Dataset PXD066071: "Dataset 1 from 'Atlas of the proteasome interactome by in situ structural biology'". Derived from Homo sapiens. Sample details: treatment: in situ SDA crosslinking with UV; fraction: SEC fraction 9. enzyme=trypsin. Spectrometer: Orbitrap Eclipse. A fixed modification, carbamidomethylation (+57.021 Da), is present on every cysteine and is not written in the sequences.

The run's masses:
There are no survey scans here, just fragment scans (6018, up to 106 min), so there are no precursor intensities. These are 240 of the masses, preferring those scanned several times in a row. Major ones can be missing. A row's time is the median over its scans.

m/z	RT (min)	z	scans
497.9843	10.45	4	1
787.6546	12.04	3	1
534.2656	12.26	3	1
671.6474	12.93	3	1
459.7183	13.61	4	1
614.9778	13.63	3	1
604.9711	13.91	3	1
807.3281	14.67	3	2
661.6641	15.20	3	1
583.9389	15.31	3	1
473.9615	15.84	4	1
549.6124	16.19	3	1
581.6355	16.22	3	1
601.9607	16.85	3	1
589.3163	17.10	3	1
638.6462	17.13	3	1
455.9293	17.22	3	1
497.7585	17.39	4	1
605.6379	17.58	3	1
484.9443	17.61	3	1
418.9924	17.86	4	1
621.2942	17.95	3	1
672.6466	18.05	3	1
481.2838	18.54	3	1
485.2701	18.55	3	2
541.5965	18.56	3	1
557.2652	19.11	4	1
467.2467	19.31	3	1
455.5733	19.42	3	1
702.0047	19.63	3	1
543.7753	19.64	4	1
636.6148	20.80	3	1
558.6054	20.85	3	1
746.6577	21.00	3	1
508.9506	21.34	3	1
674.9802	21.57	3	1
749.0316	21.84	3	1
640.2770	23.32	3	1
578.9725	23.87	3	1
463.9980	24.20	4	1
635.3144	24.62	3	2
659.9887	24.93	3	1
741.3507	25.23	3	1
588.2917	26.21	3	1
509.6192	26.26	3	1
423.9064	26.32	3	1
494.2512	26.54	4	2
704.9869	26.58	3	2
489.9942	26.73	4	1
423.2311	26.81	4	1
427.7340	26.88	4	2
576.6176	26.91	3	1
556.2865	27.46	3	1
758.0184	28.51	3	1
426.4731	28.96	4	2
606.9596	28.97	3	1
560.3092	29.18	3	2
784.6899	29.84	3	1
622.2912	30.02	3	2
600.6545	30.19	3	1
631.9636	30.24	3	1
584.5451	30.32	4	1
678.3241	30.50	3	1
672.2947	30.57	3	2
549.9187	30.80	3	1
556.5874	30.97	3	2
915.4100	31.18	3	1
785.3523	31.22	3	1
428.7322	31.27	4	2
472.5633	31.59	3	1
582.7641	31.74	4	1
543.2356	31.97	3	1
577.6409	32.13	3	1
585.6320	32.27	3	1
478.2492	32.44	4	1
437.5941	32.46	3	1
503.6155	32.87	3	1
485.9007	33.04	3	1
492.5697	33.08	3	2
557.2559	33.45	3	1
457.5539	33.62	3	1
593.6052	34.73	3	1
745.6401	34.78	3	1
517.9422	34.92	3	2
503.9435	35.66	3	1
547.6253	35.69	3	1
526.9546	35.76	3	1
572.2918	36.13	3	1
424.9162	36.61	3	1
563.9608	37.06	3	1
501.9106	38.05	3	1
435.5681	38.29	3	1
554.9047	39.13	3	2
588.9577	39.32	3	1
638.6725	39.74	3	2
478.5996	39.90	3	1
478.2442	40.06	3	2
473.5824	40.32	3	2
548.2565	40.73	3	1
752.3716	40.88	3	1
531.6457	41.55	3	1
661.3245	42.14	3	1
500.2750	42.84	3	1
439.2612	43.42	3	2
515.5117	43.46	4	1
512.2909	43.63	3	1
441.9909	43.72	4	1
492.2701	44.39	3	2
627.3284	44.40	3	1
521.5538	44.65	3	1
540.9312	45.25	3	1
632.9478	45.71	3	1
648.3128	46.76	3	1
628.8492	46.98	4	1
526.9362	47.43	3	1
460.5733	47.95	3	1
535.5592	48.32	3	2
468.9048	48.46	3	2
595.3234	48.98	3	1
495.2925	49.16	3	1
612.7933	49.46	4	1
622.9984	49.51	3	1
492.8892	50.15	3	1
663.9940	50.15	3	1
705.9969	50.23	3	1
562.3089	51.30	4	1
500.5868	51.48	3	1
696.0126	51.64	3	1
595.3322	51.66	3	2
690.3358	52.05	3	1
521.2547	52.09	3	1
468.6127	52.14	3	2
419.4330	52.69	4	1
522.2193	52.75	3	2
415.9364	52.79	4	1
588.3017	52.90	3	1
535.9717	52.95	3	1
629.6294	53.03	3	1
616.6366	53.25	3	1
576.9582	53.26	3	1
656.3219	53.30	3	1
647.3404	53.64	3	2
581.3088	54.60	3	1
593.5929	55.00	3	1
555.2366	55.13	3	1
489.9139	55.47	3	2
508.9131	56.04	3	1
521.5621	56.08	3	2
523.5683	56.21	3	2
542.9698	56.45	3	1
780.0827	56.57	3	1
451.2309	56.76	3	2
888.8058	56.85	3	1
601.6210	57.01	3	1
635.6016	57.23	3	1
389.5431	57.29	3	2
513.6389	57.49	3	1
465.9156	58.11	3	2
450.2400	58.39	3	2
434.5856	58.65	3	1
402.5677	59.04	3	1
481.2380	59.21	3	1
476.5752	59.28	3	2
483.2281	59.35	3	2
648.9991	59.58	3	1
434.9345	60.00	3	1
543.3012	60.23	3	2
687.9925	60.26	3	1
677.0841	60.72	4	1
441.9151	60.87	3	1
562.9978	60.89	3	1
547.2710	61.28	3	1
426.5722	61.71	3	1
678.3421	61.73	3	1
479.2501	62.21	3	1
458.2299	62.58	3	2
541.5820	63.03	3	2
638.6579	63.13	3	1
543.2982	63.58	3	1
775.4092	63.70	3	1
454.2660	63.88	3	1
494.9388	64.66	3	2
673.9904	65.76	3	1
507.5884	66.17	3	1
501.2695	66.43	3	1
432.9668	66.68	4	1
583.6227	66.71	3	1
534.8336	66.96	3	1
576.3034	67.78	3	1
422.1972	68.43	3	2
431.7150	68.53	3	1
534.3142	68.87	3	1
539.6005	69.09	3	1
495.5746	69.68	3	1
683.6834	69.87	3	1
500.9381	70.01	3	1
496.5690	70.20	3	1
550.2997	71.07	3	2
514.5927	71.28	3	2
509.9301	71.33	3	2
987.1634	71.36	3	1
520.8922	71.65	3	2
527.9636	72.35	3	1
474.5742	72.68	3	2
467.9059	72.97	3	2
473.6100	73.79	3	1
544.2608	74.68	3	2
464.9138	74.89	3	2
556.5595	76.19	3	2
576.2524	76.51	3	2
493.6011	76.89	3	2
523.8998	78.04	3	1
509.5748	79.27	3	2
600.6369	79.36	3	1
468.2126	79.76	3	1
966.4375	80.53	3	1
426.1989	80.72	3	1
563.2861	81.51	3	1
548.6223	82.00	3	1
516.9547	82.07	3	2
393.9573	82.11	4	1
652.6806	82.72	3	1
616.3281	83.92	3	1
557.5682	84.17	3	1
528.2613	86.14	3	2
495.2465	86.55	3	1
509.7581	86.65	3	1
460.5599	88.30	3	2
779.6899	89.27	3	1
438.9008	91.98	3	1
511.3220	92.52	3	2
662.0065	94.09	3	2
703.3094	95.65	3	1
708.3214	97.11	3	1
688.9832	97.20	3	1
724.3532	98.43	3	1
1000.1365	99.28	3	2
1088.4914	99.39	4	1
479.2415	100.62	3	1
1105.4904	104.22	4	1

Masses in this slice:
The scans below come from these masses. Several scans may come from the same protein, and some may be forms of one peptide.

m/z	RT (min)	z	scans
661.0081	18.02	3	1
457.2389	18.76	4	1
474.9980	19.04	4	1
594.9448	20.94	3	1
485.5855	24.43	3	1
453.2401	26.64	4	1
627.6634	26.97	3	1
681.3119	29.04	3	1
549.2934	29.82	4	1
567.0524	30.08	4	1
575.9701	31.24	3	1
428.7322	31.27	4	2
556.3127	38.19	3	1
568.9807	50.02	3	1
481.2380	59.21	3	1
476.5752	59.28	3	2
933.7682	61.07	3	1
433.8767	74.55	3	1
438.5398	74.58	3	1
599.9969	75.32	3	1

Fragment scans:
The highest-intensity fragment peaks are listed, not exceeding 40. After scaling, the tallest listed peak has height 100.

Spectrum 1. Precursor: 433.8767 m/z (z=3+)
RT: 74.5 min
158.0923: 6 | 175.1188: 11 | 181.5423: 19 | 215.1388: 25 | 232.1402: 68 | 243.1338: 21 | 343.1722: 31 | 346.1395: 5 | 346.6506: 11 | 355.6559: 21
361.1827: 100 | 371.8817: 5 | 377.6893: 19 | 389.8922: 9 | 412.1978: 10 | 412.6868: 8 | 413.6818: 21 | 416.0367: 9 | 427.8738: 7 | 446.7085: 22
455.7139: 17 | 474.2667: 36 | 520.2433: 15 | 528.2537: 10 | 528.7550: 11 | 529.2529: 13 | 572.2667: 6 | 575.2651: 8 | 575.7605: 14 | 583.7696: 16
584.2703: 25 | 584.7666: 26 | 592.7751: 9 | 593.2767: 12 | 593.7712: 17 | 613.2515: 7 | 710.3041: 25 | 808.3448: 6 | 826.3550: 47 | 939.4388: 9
ID: IEFSLPDLEGR with an aluminium ion in place of three protons (+23.958 Da); the site is not settled
Probability correct: 90%
Protein: 26S proteasome regulatory subunit 7 (PSMC2, P35998)
Ions assigned:
y_1-NH3	158.0923
y_1	175.1188
a_2	215.1388
y_2	232.1402
b_2	243.1338
y_3-H2O	343.1722
y_6-H2O 2+	346.6506
y_6 2+	355.6559
y_3	361.1827
y_7 2+	412.1978
precursor-H2O 3+	427.8738
y_8-H2O 2+	446.7085
y_8 2+	455.7139
y_4	474.2667
y_9-H2O 2+	520.2433
y_9 2+	529.2529
y_10-H2O 2+	584.7666
y_10 2+	593.7712
y_5	613.2515
y_6	710.3041
b_7-H2O	808.3448
b_7	826.3550
b_8	939.4388

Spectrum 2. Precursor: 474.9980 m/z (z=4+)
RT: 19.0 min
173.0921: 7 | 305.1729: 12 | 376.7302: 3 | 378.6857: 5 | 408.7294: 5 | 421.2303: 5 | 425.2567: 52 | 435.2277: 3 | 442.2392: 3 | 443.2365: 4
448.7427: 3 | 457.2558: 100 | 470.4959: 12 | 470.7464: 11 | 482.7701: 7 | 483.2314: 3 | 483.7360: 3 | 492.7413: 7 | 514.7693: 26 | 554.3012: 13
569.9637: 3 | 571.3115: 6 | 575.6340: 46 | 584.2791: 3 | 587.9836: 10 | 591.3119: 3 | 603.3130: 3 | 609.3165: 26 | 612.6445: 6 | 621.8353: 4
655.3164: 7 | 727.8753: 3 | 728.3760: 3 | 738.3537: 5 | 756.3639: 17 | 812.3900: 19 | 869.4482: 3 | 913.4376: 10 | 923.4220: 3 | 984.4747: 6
ID: ATNRPDTLDPALM(ox)RPGR
Probability correct: 80%
Not ruled out: ATNRPDTLDPALMRP(ox)GR (15%)
The site of the modification is ambiguous.
Protein: 26S proteasome regulatory subunit 7 (PSMC2, P35998)
Ions assigned, taking the likeliest candidate:
b_2	173.0921
y_8 3+	305.1729
y_7-CH4SO 2+	376.7302
b_7 2+	378.6857
y_7 2+	408.7294
y_8-CH4SO 2+	425.2567
b_8 2+	435.2277
b_4	443.2365
y_8-NH3 2+	448.7427
y_8 2+	457.2558
precursor-H2O 4+	470.4959
precursor-NH3 4+	470.7464
y_9-CH4SO 2+	482.7701
NRPD internal	483.2314
b_9-H2O 2+	483.7360
b_9 2+	492.7413
y_9 2+	514.7693
y_10 2+	571.3115
y_15 3+	575.6340
y_16 3+	609.3165
y_11 2+	621.8353
b_6	655.3164
y_13 2+	727.8753
y_13 2+ iso1	728.3760
b_7-H2O	738.3537
b_7	756.3639
b_8	869.4482
b_9	984.4747

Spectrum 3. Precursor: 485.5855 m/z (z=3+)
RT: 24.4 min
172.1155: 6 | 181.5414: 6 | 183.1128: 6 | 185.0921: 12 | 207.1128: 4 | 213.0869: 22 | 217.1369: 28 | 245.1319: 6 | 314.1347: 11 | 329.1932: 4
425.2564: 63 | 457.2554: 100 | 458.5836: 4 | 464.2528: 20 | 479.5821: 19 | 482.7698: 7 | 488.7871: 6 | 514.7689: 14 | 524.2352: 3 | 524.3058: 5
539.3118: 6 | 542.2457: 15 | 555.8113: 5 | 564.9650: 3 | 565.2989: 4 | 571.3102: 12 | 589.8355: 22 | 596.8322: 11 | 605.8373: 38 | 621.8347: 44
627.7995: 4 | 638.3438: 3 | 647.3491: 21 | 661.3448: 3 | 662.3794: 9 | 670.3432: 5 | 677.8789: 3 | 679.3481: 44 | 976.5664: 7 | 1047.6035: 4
ID: PDTLDPALM(ox)RPGR
Probability correct: 98%
Protein: 26S proteasome regulatory subunit 7 (PSMC2, P35998)
Ions assigned:
a_2	185.0921
b_2	213.0869
b_3	314.1347
y_3	329.1932
y_8-CH4SO 2+	425.2564
y_8 2+	457.2554
precursor-CH4SO 3+	464.2528
precursor-H2O 3+	479.5821
y_9-CH4SO 2+	482.7698
y_9 2+	514.7689
b_5-H2O	524.2352
y_10-CH4SO 2+	539.3118
b_5	542.2457
y_10 2+	571.3102
y_11-CH4SO 2+	589.8355
y_11 2+	621.8347
y_12-CH4SO 2+	647.3491
y_12-H2O 2+	670.3432
y_12 2+	679.3481

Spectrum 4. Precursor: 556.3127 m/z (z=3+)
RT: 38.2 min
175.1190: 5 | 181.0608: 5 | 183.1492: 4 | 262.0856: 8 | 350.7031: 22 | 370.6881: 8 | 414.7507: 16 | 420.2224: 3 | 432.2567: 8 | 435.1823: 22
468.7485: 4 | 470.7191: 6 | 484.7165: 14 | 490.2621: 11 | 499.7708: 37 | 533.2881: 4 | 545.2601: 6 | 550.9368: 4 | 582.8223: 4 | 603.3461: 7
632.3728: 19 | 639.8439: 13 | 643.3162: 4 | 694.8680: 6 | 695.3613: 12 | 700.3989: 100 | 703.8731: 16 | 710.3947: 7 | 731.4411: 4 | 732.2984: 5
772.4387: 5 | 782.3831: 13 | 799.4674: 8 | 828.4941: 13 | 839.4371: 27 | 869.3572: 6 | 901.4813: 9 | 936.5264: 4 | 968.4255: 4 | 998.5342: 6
ID: SARPLAGGEPVSLGSLR
Probability correct: 90%
Protein: Glutathione peroxidase 1 (GPX1, P07203)
Ions assigned:
y_1	175.1190
y_8 2+	414.7507
b_9 2+	420.2224
y_4	432.2567
b_10 2+	468.7485
y_6	632.3728
b_8	710.3947
y_7	731.4411
y_8	828.4941
b_9	839.4371

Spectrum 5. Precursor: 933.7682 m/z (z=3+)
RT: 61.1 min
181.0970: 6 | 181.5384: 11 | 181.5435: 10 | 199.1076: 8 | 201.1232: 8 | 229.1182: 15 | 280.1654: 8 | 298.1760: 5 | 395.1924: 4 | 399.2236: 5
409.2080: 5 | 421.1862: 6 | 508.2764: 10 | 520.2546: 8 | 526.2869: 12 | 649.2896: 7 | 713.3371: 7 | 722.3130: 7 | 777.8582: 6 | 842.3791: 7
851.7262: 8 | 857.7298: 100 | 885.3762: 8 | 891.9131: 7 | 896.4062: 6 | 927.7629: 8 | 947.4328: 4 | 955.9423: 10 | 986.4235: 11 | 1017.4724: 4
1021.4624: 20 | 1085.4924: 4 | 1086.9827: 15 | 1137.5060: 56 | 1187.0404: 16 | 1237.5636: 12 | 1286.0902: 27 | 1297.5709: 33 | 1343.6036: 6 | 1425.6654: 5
ID: IDPTVTMMQVEEKPDVTYSDVGGCK
Probability correct: 99%
Protein: 26S proteasome regulatory subunit 7 (PSMC2, P35998)
Ions assigned:
PT-H2O internal	181.0970
PT internal	199.1076
a_2	201.1232
b_2	229.1182
a_3	298.1760
PTVT internal	399.2236
b_4-H2O	409.2080
y_4	421.1862
b_5-H2O	508.2764
y_5	520.2546
b_5	526.2869
y_12 2+	649.2896
y_13 2+	713.3371
y_7	722.3130
y_14 2+	777.8582
y_15 2+	842.3791
y_23 3+	857.7298
y_8	885.3762
y_16 2+	891.9131
precursor-H2O 3+	927.7629
y_17-NH3 2+	947.4328
y_17 2+	955.9423
y_9	986.4235
b_9	1017.4724
y_18 2+	1021.4624
y_10	1085.4924
y_19 2+	1086.9827
y_20 2+	1137.5060
y_21 2+	1187.0404
y_22 2+	1237.5636
y_23 2+	1286.0902
y_12	1297.5709
y_24 2+	1343.6036
y_13	1425.6654

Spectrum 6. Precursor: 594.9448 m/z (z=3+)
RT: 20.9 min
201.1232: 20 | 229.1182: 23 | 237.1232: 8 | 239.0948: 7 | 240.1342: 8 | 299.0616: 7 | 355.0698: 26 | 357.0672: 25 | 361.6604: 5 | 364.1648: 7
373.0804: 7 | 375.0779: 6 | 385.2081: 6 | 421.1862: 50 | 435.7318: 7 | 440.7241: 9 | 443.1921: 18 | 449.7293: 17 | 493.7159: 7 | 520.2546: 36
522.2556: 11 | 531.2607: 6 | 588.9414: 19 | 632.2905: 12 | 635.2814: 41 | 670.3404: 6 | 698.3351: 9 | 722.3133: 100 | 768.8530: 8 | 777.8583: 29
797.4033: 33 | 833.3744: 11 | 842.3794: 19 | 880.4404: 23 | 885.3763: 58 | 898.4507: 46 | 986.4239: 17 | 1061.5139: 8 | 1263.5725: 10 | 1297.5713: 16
Compared with scan 5, this peptide measures about 1016.47 Da lighter. The peaks in common include that scan's y_4, y_5, y_7, y_8, y_9, y_12, y_14 2+ and y_15 2+.
ID: VEEKPDVTYSDVGGCK
Probability correct: 99%
Protein: 26S proteasome regulatory subunit 7 (PSMC2, P35998)
Ions assigned:
a_2	201.1232
b_2	229.1182
y_7 2+	361.6604
y_3	364.1648
y_4	421.1862
b_8-H2O 2+	440.7241
y_8 2+	443.1921
b_8 2+	449.7293
y_9 2+	493.7159
y_5	520.2546
b_9-H2O 2+	522.2556
b_9 2+	531.2607
precursor-H2O 3+	588.9414
b_11 2+	632.2905
y_6	635.2814
a_6	670.3404
b_6	698.3351
y_7	722.3133
y_14-H2O 2+	768.8530
y_14 2+	777.8583
b_7	797.4033
y_15-H2O 2+	833.3744
y_15 2+	842.3794
b_8-H2O	880.4404
y_8	885.3763
b_8	898.4507
y_9	986.4239
b_9	1061.5139
b_11	1263.5725
y_12	1297.5713

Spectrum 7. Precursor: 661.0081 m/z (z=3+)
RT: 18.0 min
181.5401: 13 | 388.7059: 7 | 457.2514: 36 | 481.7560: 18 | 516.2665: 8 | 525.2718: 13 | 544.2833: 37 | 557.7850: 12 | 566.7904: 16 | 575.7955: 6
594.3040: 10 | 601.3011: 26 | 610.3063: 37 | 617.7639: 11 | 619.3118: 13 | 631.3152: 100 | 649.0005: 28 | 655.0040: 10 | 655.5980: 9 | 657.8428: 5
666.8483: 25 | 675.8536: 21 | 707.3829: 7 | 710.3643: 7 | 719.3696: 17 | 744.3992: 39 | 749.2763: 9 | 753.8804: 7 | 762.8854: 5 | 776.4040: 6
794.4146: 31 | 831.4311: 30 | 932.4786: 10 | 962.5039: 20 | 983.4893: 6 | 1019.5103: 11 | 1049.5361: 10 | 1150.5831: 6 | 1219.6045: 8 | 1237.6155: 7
ID: RPPGPTTSPASTSLSSPGQR
Probability correct: 90%
Protein: 1-phosphatidylinositol 4,5-bisphosphate phosphodiesterase beta-3 (PLCB3, Q01970)
Ions assigned:
b_8-H2O 2+	388.7059
y_4	457.2514
b_10 2+	481.7560
b_11-H2O 2+	516.2665
b_11 2+	525.2718
y_5	544.2833
b_12-H2O 2+	566.7904
b_12 2+	575.7955
y_12 2+	594.3040
b_13-H2O 2+	610.3063
b_13 2+	619.3118
y_6	631.3152
precursor-H2O 3+	655.0040
b_14-H2O 2+	666.8483
b_14 2+	675.8536
b_7	707.3829
b_15-H2O 2+	710.3643
b_15 2+	719.3696
y_7	744.3992
b_16-H2O 2+	753.8804
b_16 2+	762.8854
b_8-H2O	776.4040
b_8	794.4146
y_8	831.4311
y_9	932.4786
b_10	962.5039
y_10	1019.5103
b_11	1049.5361
b_12	1150.5831
b_13-H2O	1219.6045
b_13	1237.6155

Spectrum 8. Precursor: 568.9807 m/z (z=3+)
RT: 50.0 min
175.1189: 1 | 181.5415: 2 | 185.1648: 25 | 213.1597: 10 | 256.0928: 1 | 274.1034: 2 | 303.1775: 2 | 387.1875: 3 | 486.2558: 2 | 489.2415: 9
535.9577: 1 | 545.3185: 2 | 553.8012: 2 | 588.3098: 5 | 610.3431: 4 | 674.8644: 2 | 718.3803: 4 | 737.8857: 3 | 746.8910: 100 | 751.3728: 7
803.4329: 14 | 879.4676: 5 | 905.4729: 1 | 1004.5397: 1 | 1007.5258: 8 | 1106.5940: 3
ID: VIGSELVQKYVGEGAR
Probability correct: 99%
Protein: 26S proteasome regulatory subunit 7 (PSMC2, P35998)
Ions assigned:
y_1	175.1189
a_2	185.1648
b_2	213.1597
GSE-H2O internal	256.0928
GSE internal	274.1034
y_3	303.1775
IGSE internal	387.1875
b_5	486.2558
y_5	489.2415
y_15 3+	535.9577
y_10 2+	553.8012
y_6	588.3098
y_11 2+	610.3431
y_12 2+	674.8644
y_13 2+	718.3803
y_14-H2O 2+	737.8857
y_14 2+	746.8910
y_7	751.3728
y_15 2+	803.4329
y_8	879.4676
y_9	1007.5258
y_10	1106.5940

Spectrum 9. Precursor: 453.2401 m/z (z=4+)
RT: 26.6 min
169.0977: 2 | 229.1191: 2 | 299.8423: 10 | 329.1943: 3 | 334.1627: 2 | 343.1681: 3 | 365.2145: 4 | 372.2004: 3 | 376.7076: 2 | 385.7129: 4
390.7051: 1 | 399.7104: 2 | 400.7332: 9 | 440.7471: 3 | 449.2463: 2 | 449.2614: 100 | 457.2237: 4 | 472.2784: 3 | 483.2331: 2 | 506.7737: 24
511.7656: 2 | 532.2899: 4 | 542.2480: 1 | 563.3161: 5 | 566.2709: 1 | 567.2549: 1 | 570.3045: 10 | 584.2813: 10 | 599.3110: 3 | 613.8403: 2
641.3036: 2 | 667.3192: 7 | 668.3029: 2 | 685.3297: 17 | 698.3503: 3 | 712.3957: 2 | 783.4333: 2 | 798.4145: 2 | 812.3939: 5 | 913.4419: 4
ID: TNRPDTLDPALMRPGR
Probability correct: 99%
Protein: 26S proteasome regulatory subunit 7 (PSMC2, P35998)
Ions assigned:
PA internal	169.0977
LD internal	229.1191
y_8 3+	299.8423
y_3	329.1943
b_6-H2O 2+	334.1627
b_6 2+	343.1681
y_6 2+	365.2145
b_3	372.2004
b_7-H2O 2+	390.7051
b_7 2+	399.7104
y_7 2+	400.7332
y_8-NH3 2+	440.7471
y_8 2+	449.2614
b_8 2+	457.2237
NRPD internal	483.2331
y_9 2+	506.7737
y_14 3+	532.2899
PDTLD internal	542.2480
y_10 2+	563.3161
b_5-H2O	566.2709
b_5-NH3	567.2549
y_15 3+	570.3045
b_5	584.2813
y_5-NH3	599.3110
y_11 2+	613.8403
b_6-H2O	667.3192
b_6-NH3	668.3029
b_6	685.3297
y_6-NH3	712.3957
y_7-NH3	783.4333
b_7	798.4145
b_8	913.4419

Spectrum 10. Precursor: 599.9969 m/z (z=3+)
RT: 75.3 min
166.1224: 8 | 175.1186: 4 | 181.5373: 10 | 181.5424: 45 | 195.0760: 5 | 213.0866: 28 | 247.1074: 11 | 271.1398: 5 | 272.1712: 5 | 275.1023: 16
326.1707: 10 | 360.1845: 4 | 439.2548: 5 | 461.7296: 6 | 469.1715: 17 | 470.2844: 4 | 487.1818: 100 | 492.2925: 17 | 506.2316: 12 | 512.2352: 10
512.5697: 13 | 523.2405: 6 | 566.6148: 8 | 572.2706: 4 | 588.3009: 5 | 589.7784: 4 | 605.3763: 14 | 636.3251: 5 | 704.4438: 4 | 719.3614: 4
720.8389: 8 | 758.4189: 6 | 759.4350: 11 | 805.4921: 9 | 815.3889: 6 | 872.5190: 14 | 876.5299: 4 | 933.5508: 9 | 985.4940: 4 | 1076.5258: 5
ID: HAWQLTQGATVLGLFR
Probability correct: 99%
Protein: Tumor necrosis factor ligand superfamily member 9 (TNFSF9, P41273)
Ions assigned:
y_1	175.1186
b_6-H2O 2+	360.1845
b_8 2+	461.7296
y_4	492.2925
b_4	523.2405
b_11-H2O 2+	588.3009
y_5	605.3763
b_5	636.3251
y_6	704.4438
b_6-H2O	719.3614
y_7	805.4921
y_8	876.5299
y_9	933.5508
b_10-H2O	1076.5258

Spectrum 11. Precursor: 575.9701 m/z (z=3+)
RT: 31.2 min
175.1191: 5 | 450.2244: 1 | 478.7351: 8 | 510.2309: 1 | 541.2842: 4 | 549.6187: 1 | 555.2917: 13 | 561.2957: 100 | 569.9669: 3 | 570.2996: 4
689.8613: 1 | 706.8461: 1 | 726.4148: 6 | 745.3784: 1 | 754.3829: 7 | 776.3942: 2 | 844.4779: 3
ID: LREVVETPLLHPER, carrying a calcium ion in place of two protons (+37.947 Da) at an undetermined site
Probability correct: 40%
Not ruled out: anything else (60%)
Protein: 26S proteasome regulatory subunit 7 (PSMC2, P35998), if the peptide is right
Ions assigned:
y_1	175.1191
y_7 2+	450.2244
precursor-H2O 3+	569.9669
precursor-NH3 3+	570.2996
b_6	726.4148
b_13 2+	776.3942

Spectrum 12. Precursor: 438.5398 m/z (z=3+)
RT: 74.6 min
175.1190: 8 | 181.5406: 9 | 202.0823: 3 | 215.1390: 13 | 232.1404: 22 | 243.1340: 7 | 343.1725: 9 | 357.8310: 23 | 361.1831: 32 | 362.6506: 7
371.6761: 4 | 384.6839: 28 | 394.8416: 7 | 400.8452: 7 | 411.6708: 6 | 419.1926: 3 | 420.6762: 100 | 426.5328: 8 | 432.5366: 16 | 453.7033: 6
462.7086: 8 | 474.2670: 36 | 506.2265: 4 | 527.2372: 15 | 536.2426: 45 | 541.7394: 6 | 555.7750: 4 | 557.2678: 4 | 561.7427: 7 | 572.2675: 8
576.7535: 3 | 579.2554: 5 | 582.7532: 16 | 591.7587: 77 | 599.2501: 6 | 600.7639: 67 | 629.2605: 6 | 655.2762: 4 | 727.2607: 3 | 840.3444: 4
Compared with scan 1, this peptide measures about 13.99 Da heavier. The peaks in common include scan 1's b_2, y_1, y_2, y_3 and y_4. Moved by the same mass, divided by the ion's charge: that scan's b_7 to 840.3444, y_6 2+ to 362.6506, y_7 2+ to 419.1926, y_8 2+ to 462.7086, y_9 2+ to 536.2426.
ID: IEFSLPDLEGR and a calcium ion in place of two protons (+37.947 Da), position not fixed by the fragments
Probability correct: 90%
Protein: 26S proteasome regulatory subunit 7 (PSMC2, P35998)
Ions assigned:
y_1	175.1190
a_2	215.1390
y_2	232.1404
b_2	243.1340
y_3-H2O	343.1725
y_9 3+	357.8310
y_3	361.1831
y_6 2+	362.6506
y_10 3+	400.8452
y_7 2+	419.1926
precursor-H2O 3+	432.5366
y_8-H2O 2+	453.7033
y_8 2+	462.7086
y_4	474.2670
y_9-H2O 2+	527.2372
y_9 2+	536.2426
y_10-H2O 2+	591.7587
y_10 2+	600.7639
b_7	840.3444

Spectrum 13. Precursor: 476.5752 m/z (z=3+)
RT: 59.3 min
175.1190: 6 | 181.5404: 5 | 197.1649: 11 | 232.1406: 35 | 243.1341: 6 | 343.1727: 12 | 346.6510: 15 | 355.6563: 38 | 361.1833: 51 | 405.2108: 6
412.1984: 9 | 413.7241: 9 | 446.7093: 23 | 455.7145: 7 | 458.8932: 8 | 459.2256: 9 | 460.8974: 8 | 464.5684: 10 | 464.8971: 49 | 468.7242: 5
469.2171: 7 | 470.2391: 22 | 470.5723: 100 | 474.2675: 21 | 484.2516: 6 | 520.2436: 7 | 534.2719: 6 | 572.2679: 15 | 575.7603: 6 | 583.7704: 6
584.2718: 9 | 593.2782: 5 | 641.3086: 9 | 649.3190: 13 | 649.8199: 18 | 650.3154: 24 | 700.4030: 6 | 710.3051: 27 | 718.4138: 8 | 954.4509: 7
Compared with scan 1, the neutral mass is about 128.10 Da heavier. Recurring here: that scan's y_1, y_2, y_3, y_4, y_6, y_6 2+, y_7 2+ and y_8 2+. Moved by the same mass: scan 1's b_7 to 954.4509 (b_8 here).
ID: KIEFSLPDLEGR plus an aluminium ion in place of three protons (+23.958 Da), site not determined
Probability correct: 90%
Protein: 26S proteasome regulatory subunit 7 (PSMC2, P35998)
Ions assigned:
y_1	175.1190
y_2	232.1406
IE internal	243.1341
y_3-H2O	343.1727
y_6-H2O 2+	346.6510
y_6 2+	355.6563
y_3	361.1833
y_7 2+	412.1984
y_8-H2O 2+	446.7093
y_8 2+	455.7145
b_8-H2O 2+	468.7242
b_8-NH3 2+	469.2171
precursor-H2O 3+	470.5723
y_4	474.2675
y_9-H2O 2+	520.2436
b_9 2+	534.2719
y_11-H2O 2+	641.3086
y_11 2+	650.3154
b_6-H2O	700.4030
y_6	710.3051
b_6	718.4138
b_8	954.4509

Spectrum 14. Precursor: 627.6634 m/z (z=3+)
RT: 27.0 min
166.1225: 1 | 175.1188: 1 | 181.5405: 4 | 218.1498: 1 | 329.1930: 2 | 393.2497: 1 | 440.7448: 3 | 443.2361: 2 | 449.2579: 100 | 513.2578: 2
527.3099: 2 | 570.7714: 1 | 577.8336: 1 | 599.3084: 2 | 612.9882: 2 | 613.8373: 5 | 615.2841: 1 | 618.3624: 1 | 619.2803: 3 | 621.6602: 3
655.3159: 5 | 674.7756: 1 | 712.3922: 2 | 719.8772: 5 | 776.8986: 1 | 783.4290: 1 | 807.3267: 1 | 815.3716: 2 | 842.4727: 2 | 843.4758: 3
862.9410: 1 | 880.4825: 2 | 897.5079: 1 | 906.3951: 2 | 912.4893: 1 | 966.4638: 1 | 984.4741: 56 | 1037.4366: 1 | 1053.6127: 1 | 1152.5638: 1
Compared with scan 9, this peptide measures about 71.04 Da heavier. The peaks in common include that scan's y_3, y_8 2+ and y_11 2+. Moved by the same mass: scan 9's b_3 to 443.2361 (b_4 here), b_5 to 655.3159 (b_6 here), b_8 to 984.4741 (b_9 here).
ID: ATNRPDTLDPALMRPGR
Probability correct: 90%
Protein: 26S proteasome regulatory subunit 7 (PSMC2, P35998)
Ions assigned:
y_1	175.1188
y_3	329.1930
y_8-NH3 2+	440.7448
b_4	443.2361
y_8 2+	449.2579
y_5-NH3	599.3084
y_11 2+	613.8373
precursor-H2O 3+	621.6602
b_6	655.3159
y_6-NH3	712.3922
y_13 2+	719.8772
b_14 2+	776.8986
y_7-NH3	783.4290
y_8-NH3	880.4825
y_8	897.5079
b_9-H2O	966.4638
b_9	984.4741
b_11	1152.5638

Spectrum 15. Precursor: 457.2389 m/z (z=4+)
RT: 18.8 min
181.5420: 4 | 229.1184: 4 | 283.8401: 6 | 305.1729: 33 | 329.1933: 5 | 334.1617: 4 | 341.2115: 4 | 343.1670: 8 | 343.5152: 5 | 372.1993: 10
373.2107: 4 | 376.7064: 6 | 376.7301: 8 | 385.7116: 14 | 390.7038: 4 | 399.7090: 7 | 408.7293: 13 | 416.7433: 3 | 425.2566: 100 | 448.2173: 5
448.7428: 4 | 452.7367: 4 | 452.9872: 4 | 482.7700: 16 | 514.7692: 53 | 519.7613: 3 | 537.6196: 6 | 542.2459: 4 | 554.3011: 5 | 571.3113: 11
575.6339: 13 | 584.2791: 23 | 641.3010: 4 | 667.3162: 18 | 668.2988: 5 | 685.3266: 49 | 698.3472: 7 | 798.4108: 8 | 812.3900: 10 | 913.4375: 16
Relative to scan 9, the neutral mass is about 16.00 Da heavier. Recurring here: that scan's b_3, b_5, b_6, b_6 2+, b_7, b_7 2+, b_8 and y_3. Moved by the same mass, divided by the ion's charge: that scan's y_6 2+ to 373.2107, y_7 2+ to 408.7293, y_8 3+ to 305.1729, y_9 2+ to 514.7692, y_10 2+ to 571.3113.
ID: TNRPDTLDPALM(ox)RPGR
Probability correct: 98%
Protein: 26S proteasome regulatory subunit 7 (PSMC2, P35998)
Ions assigned:
LD internal	229.1184
y_8 3+	305.1729
y_3	329.1933
b_6-H2O 2+	334.1617
y_6-CH4SO 2+	341.2115
b_6 2+	343.1670
y_9 3+	343.5152
b_3	372.1993
y_6 2+	373.2107
y_7-CH4SO 2+	376.7301
b_7-H2O 2+	390.7038
b_7 2+	399.7090
y_7 2+	408.7293
b_8-H2O 2+	448.2173
y_8-NH3 2+	448.7428
precursor-H2O 4+	452.7367
precursor-NH3 4+	452.9872
y_9-CH4SO 2+	482.7700
y_9 2+	514.7692
y_14 3+	537.6196
PDTLD internal	542.2459
y_10 2+	571.3113
y_15 3+	575.6339
b_5	584.2791
b_6-H2O	667.3162
b_6-NH3	668.2988
b_6	685.3266
b_7	798.4108
b_8	913.4375

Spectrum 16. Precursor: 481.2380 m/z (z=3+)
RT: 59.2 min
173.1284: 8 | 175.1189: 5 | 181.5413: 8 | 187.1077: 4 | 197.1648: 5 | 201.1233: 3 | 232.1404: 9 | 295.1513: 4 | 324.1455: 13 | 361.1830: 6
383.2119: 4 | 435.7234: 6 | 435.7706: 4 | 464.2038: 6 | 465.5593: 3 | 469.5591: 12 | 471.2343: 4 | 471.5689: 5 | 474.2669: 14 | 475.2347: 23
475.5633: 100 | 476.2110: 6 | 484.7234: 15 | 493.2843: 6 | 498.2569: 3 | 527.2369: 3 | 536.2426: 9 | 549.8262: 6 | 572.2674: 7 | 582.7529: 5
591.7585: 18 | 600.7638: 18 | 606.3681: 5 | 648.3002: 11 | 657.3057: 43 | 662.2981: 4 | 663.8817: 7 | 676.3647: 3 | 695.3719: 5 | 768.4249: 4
Compared with scan 12, the neutral mass is about 128.09 Da heavier. Recurring here: that scan's y_1, y_2, y_3, y_4, y_9 2+ and y_10 2+.
ID: KIEFSLPDLEGR + a calcium ion in place of two protons (+37.947 Da) (site open)
Probability correct: 90%
Protein: 26S proteasome regulatory subunit 7 (PSMC2, P35998)
Ions assigned:
SL-CO internal	173.1284
y_1	175.1189
SL internal	201.1233
y_2	232.1404
y_3	361.1830
y_4	474.2669
precursor-H2O 3+	475.2347
precursor-NH3 3+	475.5633
b_8-NH3 2+	476.2110
b_8 2+	484.7234
y_9-H2O 2+	527.2369
y_9 2+	536.2426
y_10-H2O 2+	591.7585
y_10 2+	600.7638
y_11-H2O 2+	648.3002
y_11 2+	657.3057

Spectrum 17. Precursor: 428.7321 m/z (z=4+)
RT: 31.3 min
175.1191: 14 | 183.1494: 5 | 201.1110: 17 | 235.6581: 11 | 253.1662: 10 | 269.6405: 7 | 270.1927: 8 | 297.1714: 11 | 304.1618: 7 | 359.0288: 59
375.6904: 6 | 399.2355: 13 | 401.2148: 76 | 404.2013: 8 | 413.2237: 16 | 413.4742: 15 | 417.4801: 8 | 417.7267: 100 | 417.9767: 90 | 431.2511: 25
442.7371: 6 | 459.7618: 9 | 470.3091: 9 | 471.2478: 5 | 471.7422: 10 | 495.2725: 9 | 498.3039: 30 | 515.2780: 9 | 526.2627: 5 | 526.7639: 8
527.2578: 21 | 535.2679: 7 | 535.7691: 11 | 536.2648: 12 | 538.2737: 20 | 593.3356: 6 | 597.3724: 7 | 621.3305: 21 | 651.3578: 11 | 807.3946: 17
ID: unidentified

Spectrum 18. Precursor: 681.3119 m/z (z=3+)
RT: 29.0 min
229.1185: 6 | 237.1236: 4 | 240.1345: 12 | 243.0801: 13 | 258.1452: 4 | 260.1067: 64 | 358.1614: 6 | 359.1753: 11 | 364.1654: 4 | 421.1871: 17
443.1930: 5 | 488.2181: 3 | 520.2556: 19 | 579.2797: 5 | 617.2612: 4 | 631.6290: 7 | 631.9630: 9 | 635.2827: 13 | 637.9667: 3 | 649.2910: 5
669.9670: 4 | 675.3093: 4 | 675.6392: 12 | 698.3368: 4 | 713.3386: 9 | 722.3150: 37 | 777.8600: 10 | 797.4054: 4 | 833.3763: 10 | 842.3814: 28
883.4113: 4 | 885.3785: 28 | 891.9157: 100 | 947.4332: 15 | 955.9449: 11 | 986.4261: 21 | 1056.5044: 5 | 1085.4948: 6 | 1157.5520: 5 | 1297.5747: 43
Relative to scan 6, this peptide measures about 259.10 Da heavier. Recurring here: scan 6's y_6, y_7, y_8, y_8 2+, y_9, y_12, y_14 2+ and y_15 2+. Shifted by that mass, divided by the ion's charge: that scan's b_2 to 488.2181 (b_4 here), b_7 to 1056.5044 (b_9 here), b_8 to 1157.5520 (b_10 here), b_8 2+ to 579.2797 (b_10 2+ here).
ID: MQVEEKPDVTYSDVGGCK
Probability correct: 99%
Protein: 26S proteasome regulatory subunit 7 (PSMC2, P35998)
Ions assigned:
VE internal	229.1185
EK-H2O internal	240.1345
b_2-NH3	243.0801
EK internal	258.1452
b_2	260.1067
VEE internal	358.1614
b_3	359.1753
y_3	364.1654
y_4	421.1871
y_8 2+	443.1930
b_4	488.2181
y_5	520.2556
b_10 2+	579.2797
b_5	617.2612
y_6	635.2827
y_12 2+	649.2910
precursor-H2O 3+	675.3093
precursor-NH3 3+	675.6392
y_13 2+	713.3386
y_7	722.3150
y_14 2+	777.8600
y_15-H2O 2+	833.3763
y_15 2+	842.3814
y_8	885.3785
y_16 2+	891.9157
y_17-NH3 2+	947.4332
y_17 2+	955.9449
y_9	986.4261
b_9	1056.5044
y_10	1085.4948
b_10	1157.5520
y_12	1297.5747

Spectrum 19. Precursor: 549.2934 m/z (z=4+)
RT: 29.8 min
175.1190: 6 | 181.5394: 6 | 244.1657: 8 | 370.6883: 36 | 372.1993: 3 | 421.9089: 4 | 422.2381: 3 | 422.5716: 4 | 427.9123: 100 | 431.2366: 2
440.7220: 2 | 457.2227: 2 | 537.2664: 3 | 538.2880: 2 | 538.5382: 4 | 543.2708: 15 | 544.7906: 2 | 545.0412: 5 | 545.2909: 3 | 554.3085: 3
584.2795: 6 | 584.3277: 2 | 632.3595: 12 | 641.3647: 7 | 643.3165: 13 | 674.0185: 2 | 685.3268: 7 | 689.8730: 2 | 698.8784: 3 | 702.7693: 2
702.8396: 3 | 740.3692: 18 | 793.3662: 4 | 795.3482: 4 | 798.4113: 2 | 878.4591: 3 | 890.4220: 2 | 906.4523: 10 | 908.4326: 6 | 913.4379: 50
Compared with scan 9, the neutral mass is about 384.21 Da heavier. Recurring here: that scan's b_3, b_5, b_6, b_7, b_8 and b_8 2+. Moved by the same mass, divided by the ion's charge: scan 9's y_8 2+ to 641.3647 (y_11 2+ here), y_8 3+ to 427.9123 (y_11 3+ here), y_9 2+ to 698.8784 (y_12 2+ here).
ID: TNRPDTLDPALMRPGRLDR
Probability correct: 90%
Protein: 26S proteasome regulatory subunit 7 (PSMC2, P35998)
Ions assigned:
y_1	175.1190
b_3	372.1993
y_11 3+	427.9123
b_8 2+	457.2227
precursor-H2O 4+	544.7906
precursor-NH3 4+	545.0412
precursor-NH3 4+ iso1	545.2909
b_5	584.2795
y_10-NH3 2+	584.3277
y_11-H2O 2+	632.3595
y_11 2+	641.3647
b_18 3+	674.0185
b_6	685.3268
y_12-H2O 2+	689.8730
y_12 2+	698.8784
b_7	798.4113
b_8	913.4379

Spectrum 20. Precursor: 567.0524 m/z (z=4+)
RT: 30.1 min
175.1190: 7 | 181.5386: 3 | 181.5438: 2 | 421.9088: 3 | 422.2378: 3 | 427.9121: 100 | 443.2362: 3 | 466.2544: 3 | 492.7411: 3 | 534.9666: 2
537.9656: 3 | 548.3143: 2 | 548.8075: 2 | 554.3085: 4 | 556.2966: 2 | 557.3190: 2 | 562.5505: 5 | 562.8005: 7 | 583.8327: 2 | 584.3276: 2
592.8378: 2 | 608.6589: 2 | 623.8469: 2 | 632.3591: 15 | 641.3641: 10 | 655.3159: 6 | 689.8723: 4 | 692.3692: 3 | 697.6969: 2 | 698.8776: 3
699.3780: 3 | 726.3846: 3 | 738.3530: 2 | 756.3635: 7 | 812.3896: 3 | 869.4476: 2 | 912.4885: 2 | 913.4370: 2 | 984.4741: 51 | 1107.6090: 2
Compared with scan 19, this peptide measures about 71.04 Da heavier. Recurring here: scan 19's y_1, y_11 2+, y_11 3+ and y_12 2+. Moved by the same mass: that scan's b_3 to 443.2362 (b_4 here), b_5 to 655.3159 (b_6 here), b_6 to 756.3635 (b_7 here), b_7 to 869.4476 (b_8 here), b_8 to 984.4741 (b_9 here).
ID: ATNRPDTLDPALMRPGRLDR
Probability correct: 90%
Protein: 26S proteasome regulatory subunit 7 (PSMC2, P35998)
Ions assigned:
y_1	175.1190
y_11 3+	427.9121
b_4	443.2362
y_12 3+	466.2544
b_9 2+	492.7411
y_9-H2O 2+	548.3143
y_9-NH3 2+	548.8075
y_9 2+	557.3190
precursor-H2O 4+	562.5505
precursor-NH3 4+	562.8005
y_10-H2O 2+	583.8327
y_10-NH3 2+	584.3276
y_10 2+	592.8378
y_11-H2O 2+	632.3591
y_11 2+	641.3641
b_6	655.3159
y_12-H2O 2+	689.8723
b_19 3+	697.6969
y_12 2+	698.8776
y_12 2+ iso1	699.3780
b_7-H2O	738.3530
b_7	756.3635
b_8	869.4476
b_9	984.4741

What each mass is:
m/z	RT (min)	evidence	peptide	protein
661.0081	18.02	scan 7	RPPGPTTSPASTSLSSPGQR	PLCB3
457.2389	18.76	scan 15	TNRPDTLDPALM(ox)RPGR	PSMC2
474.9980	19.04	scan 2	ATNRPDTLDPALM(ox)RPGR (site uncertain)	PSMC2
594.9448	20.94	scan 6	VEEKPDVTYSDVGGCK	PSMC2
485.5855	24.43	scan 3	PDTLDPALM(ox)RPGR	PSMC2
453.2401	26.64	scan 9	TNRPDTLDPALMRPGR	PSMC2
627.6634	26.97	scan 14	ATNRPDTLDPALMRPGR	PSMC2
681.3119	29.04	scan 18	MQVEEKPDVTYSDVGGCK	PSMC2
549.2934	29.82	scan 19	TNRPDTLDPALMRPGRLDR	PSMC2
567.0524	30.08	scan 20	ATNRPDTLDPALMRPGRLDR	PSMC2
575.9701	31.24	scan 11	LREVVETPLLHPER plus a calcium ion in place of two protons (+37.947 Da), site not determined (only a guess)	PSMC2, if the peptide is right
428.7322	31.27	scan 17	unlabelled	-
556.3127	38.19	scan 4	SARPLAGGEPVSLGSLR	GPX1
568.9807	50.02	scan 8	VIGSELVQKYVGEGAR	PSMC2
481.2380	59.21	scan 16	KIEFSLPDLEGR + a calcium ion in place of two protons (+37.947 Da) (site open)	PSMC2
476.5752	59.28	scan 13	KIEFSLPDLEGR plus an aluminium ion in place of three protons (+23.958 Da), site not determined	PSMC2
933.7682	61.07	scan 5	IDPTVTMMQVEEKPDVTYSDVGGCK	PSMC2
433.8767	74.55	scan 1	IEFSLPDLEGR with an aluminium ion in place of three protons (+23.958 Da); the site is not settled	PSMC2
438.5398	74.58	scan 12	IEFSLPDLEGR with a calcium ion in place of two protons (+37.947 Da); the site is not settled	PSMC2
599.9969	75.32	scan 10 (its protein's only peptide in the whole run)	HAWQLTQGATVLGLFR	TNFSF9 (rests on one peptide)

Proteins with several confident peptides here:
- Scans 1, 2, 3, 5, 6, 8, 9, 12, 13, 14, 15, 16, 18, 19 and 20: 11 peptides of 26S proteasome regulatory subunit 7 (PSMC2, P35998). These scans cover residues 157-181, 240-255 and 320-351 of its 433 residues. Scan 11 may belong here too.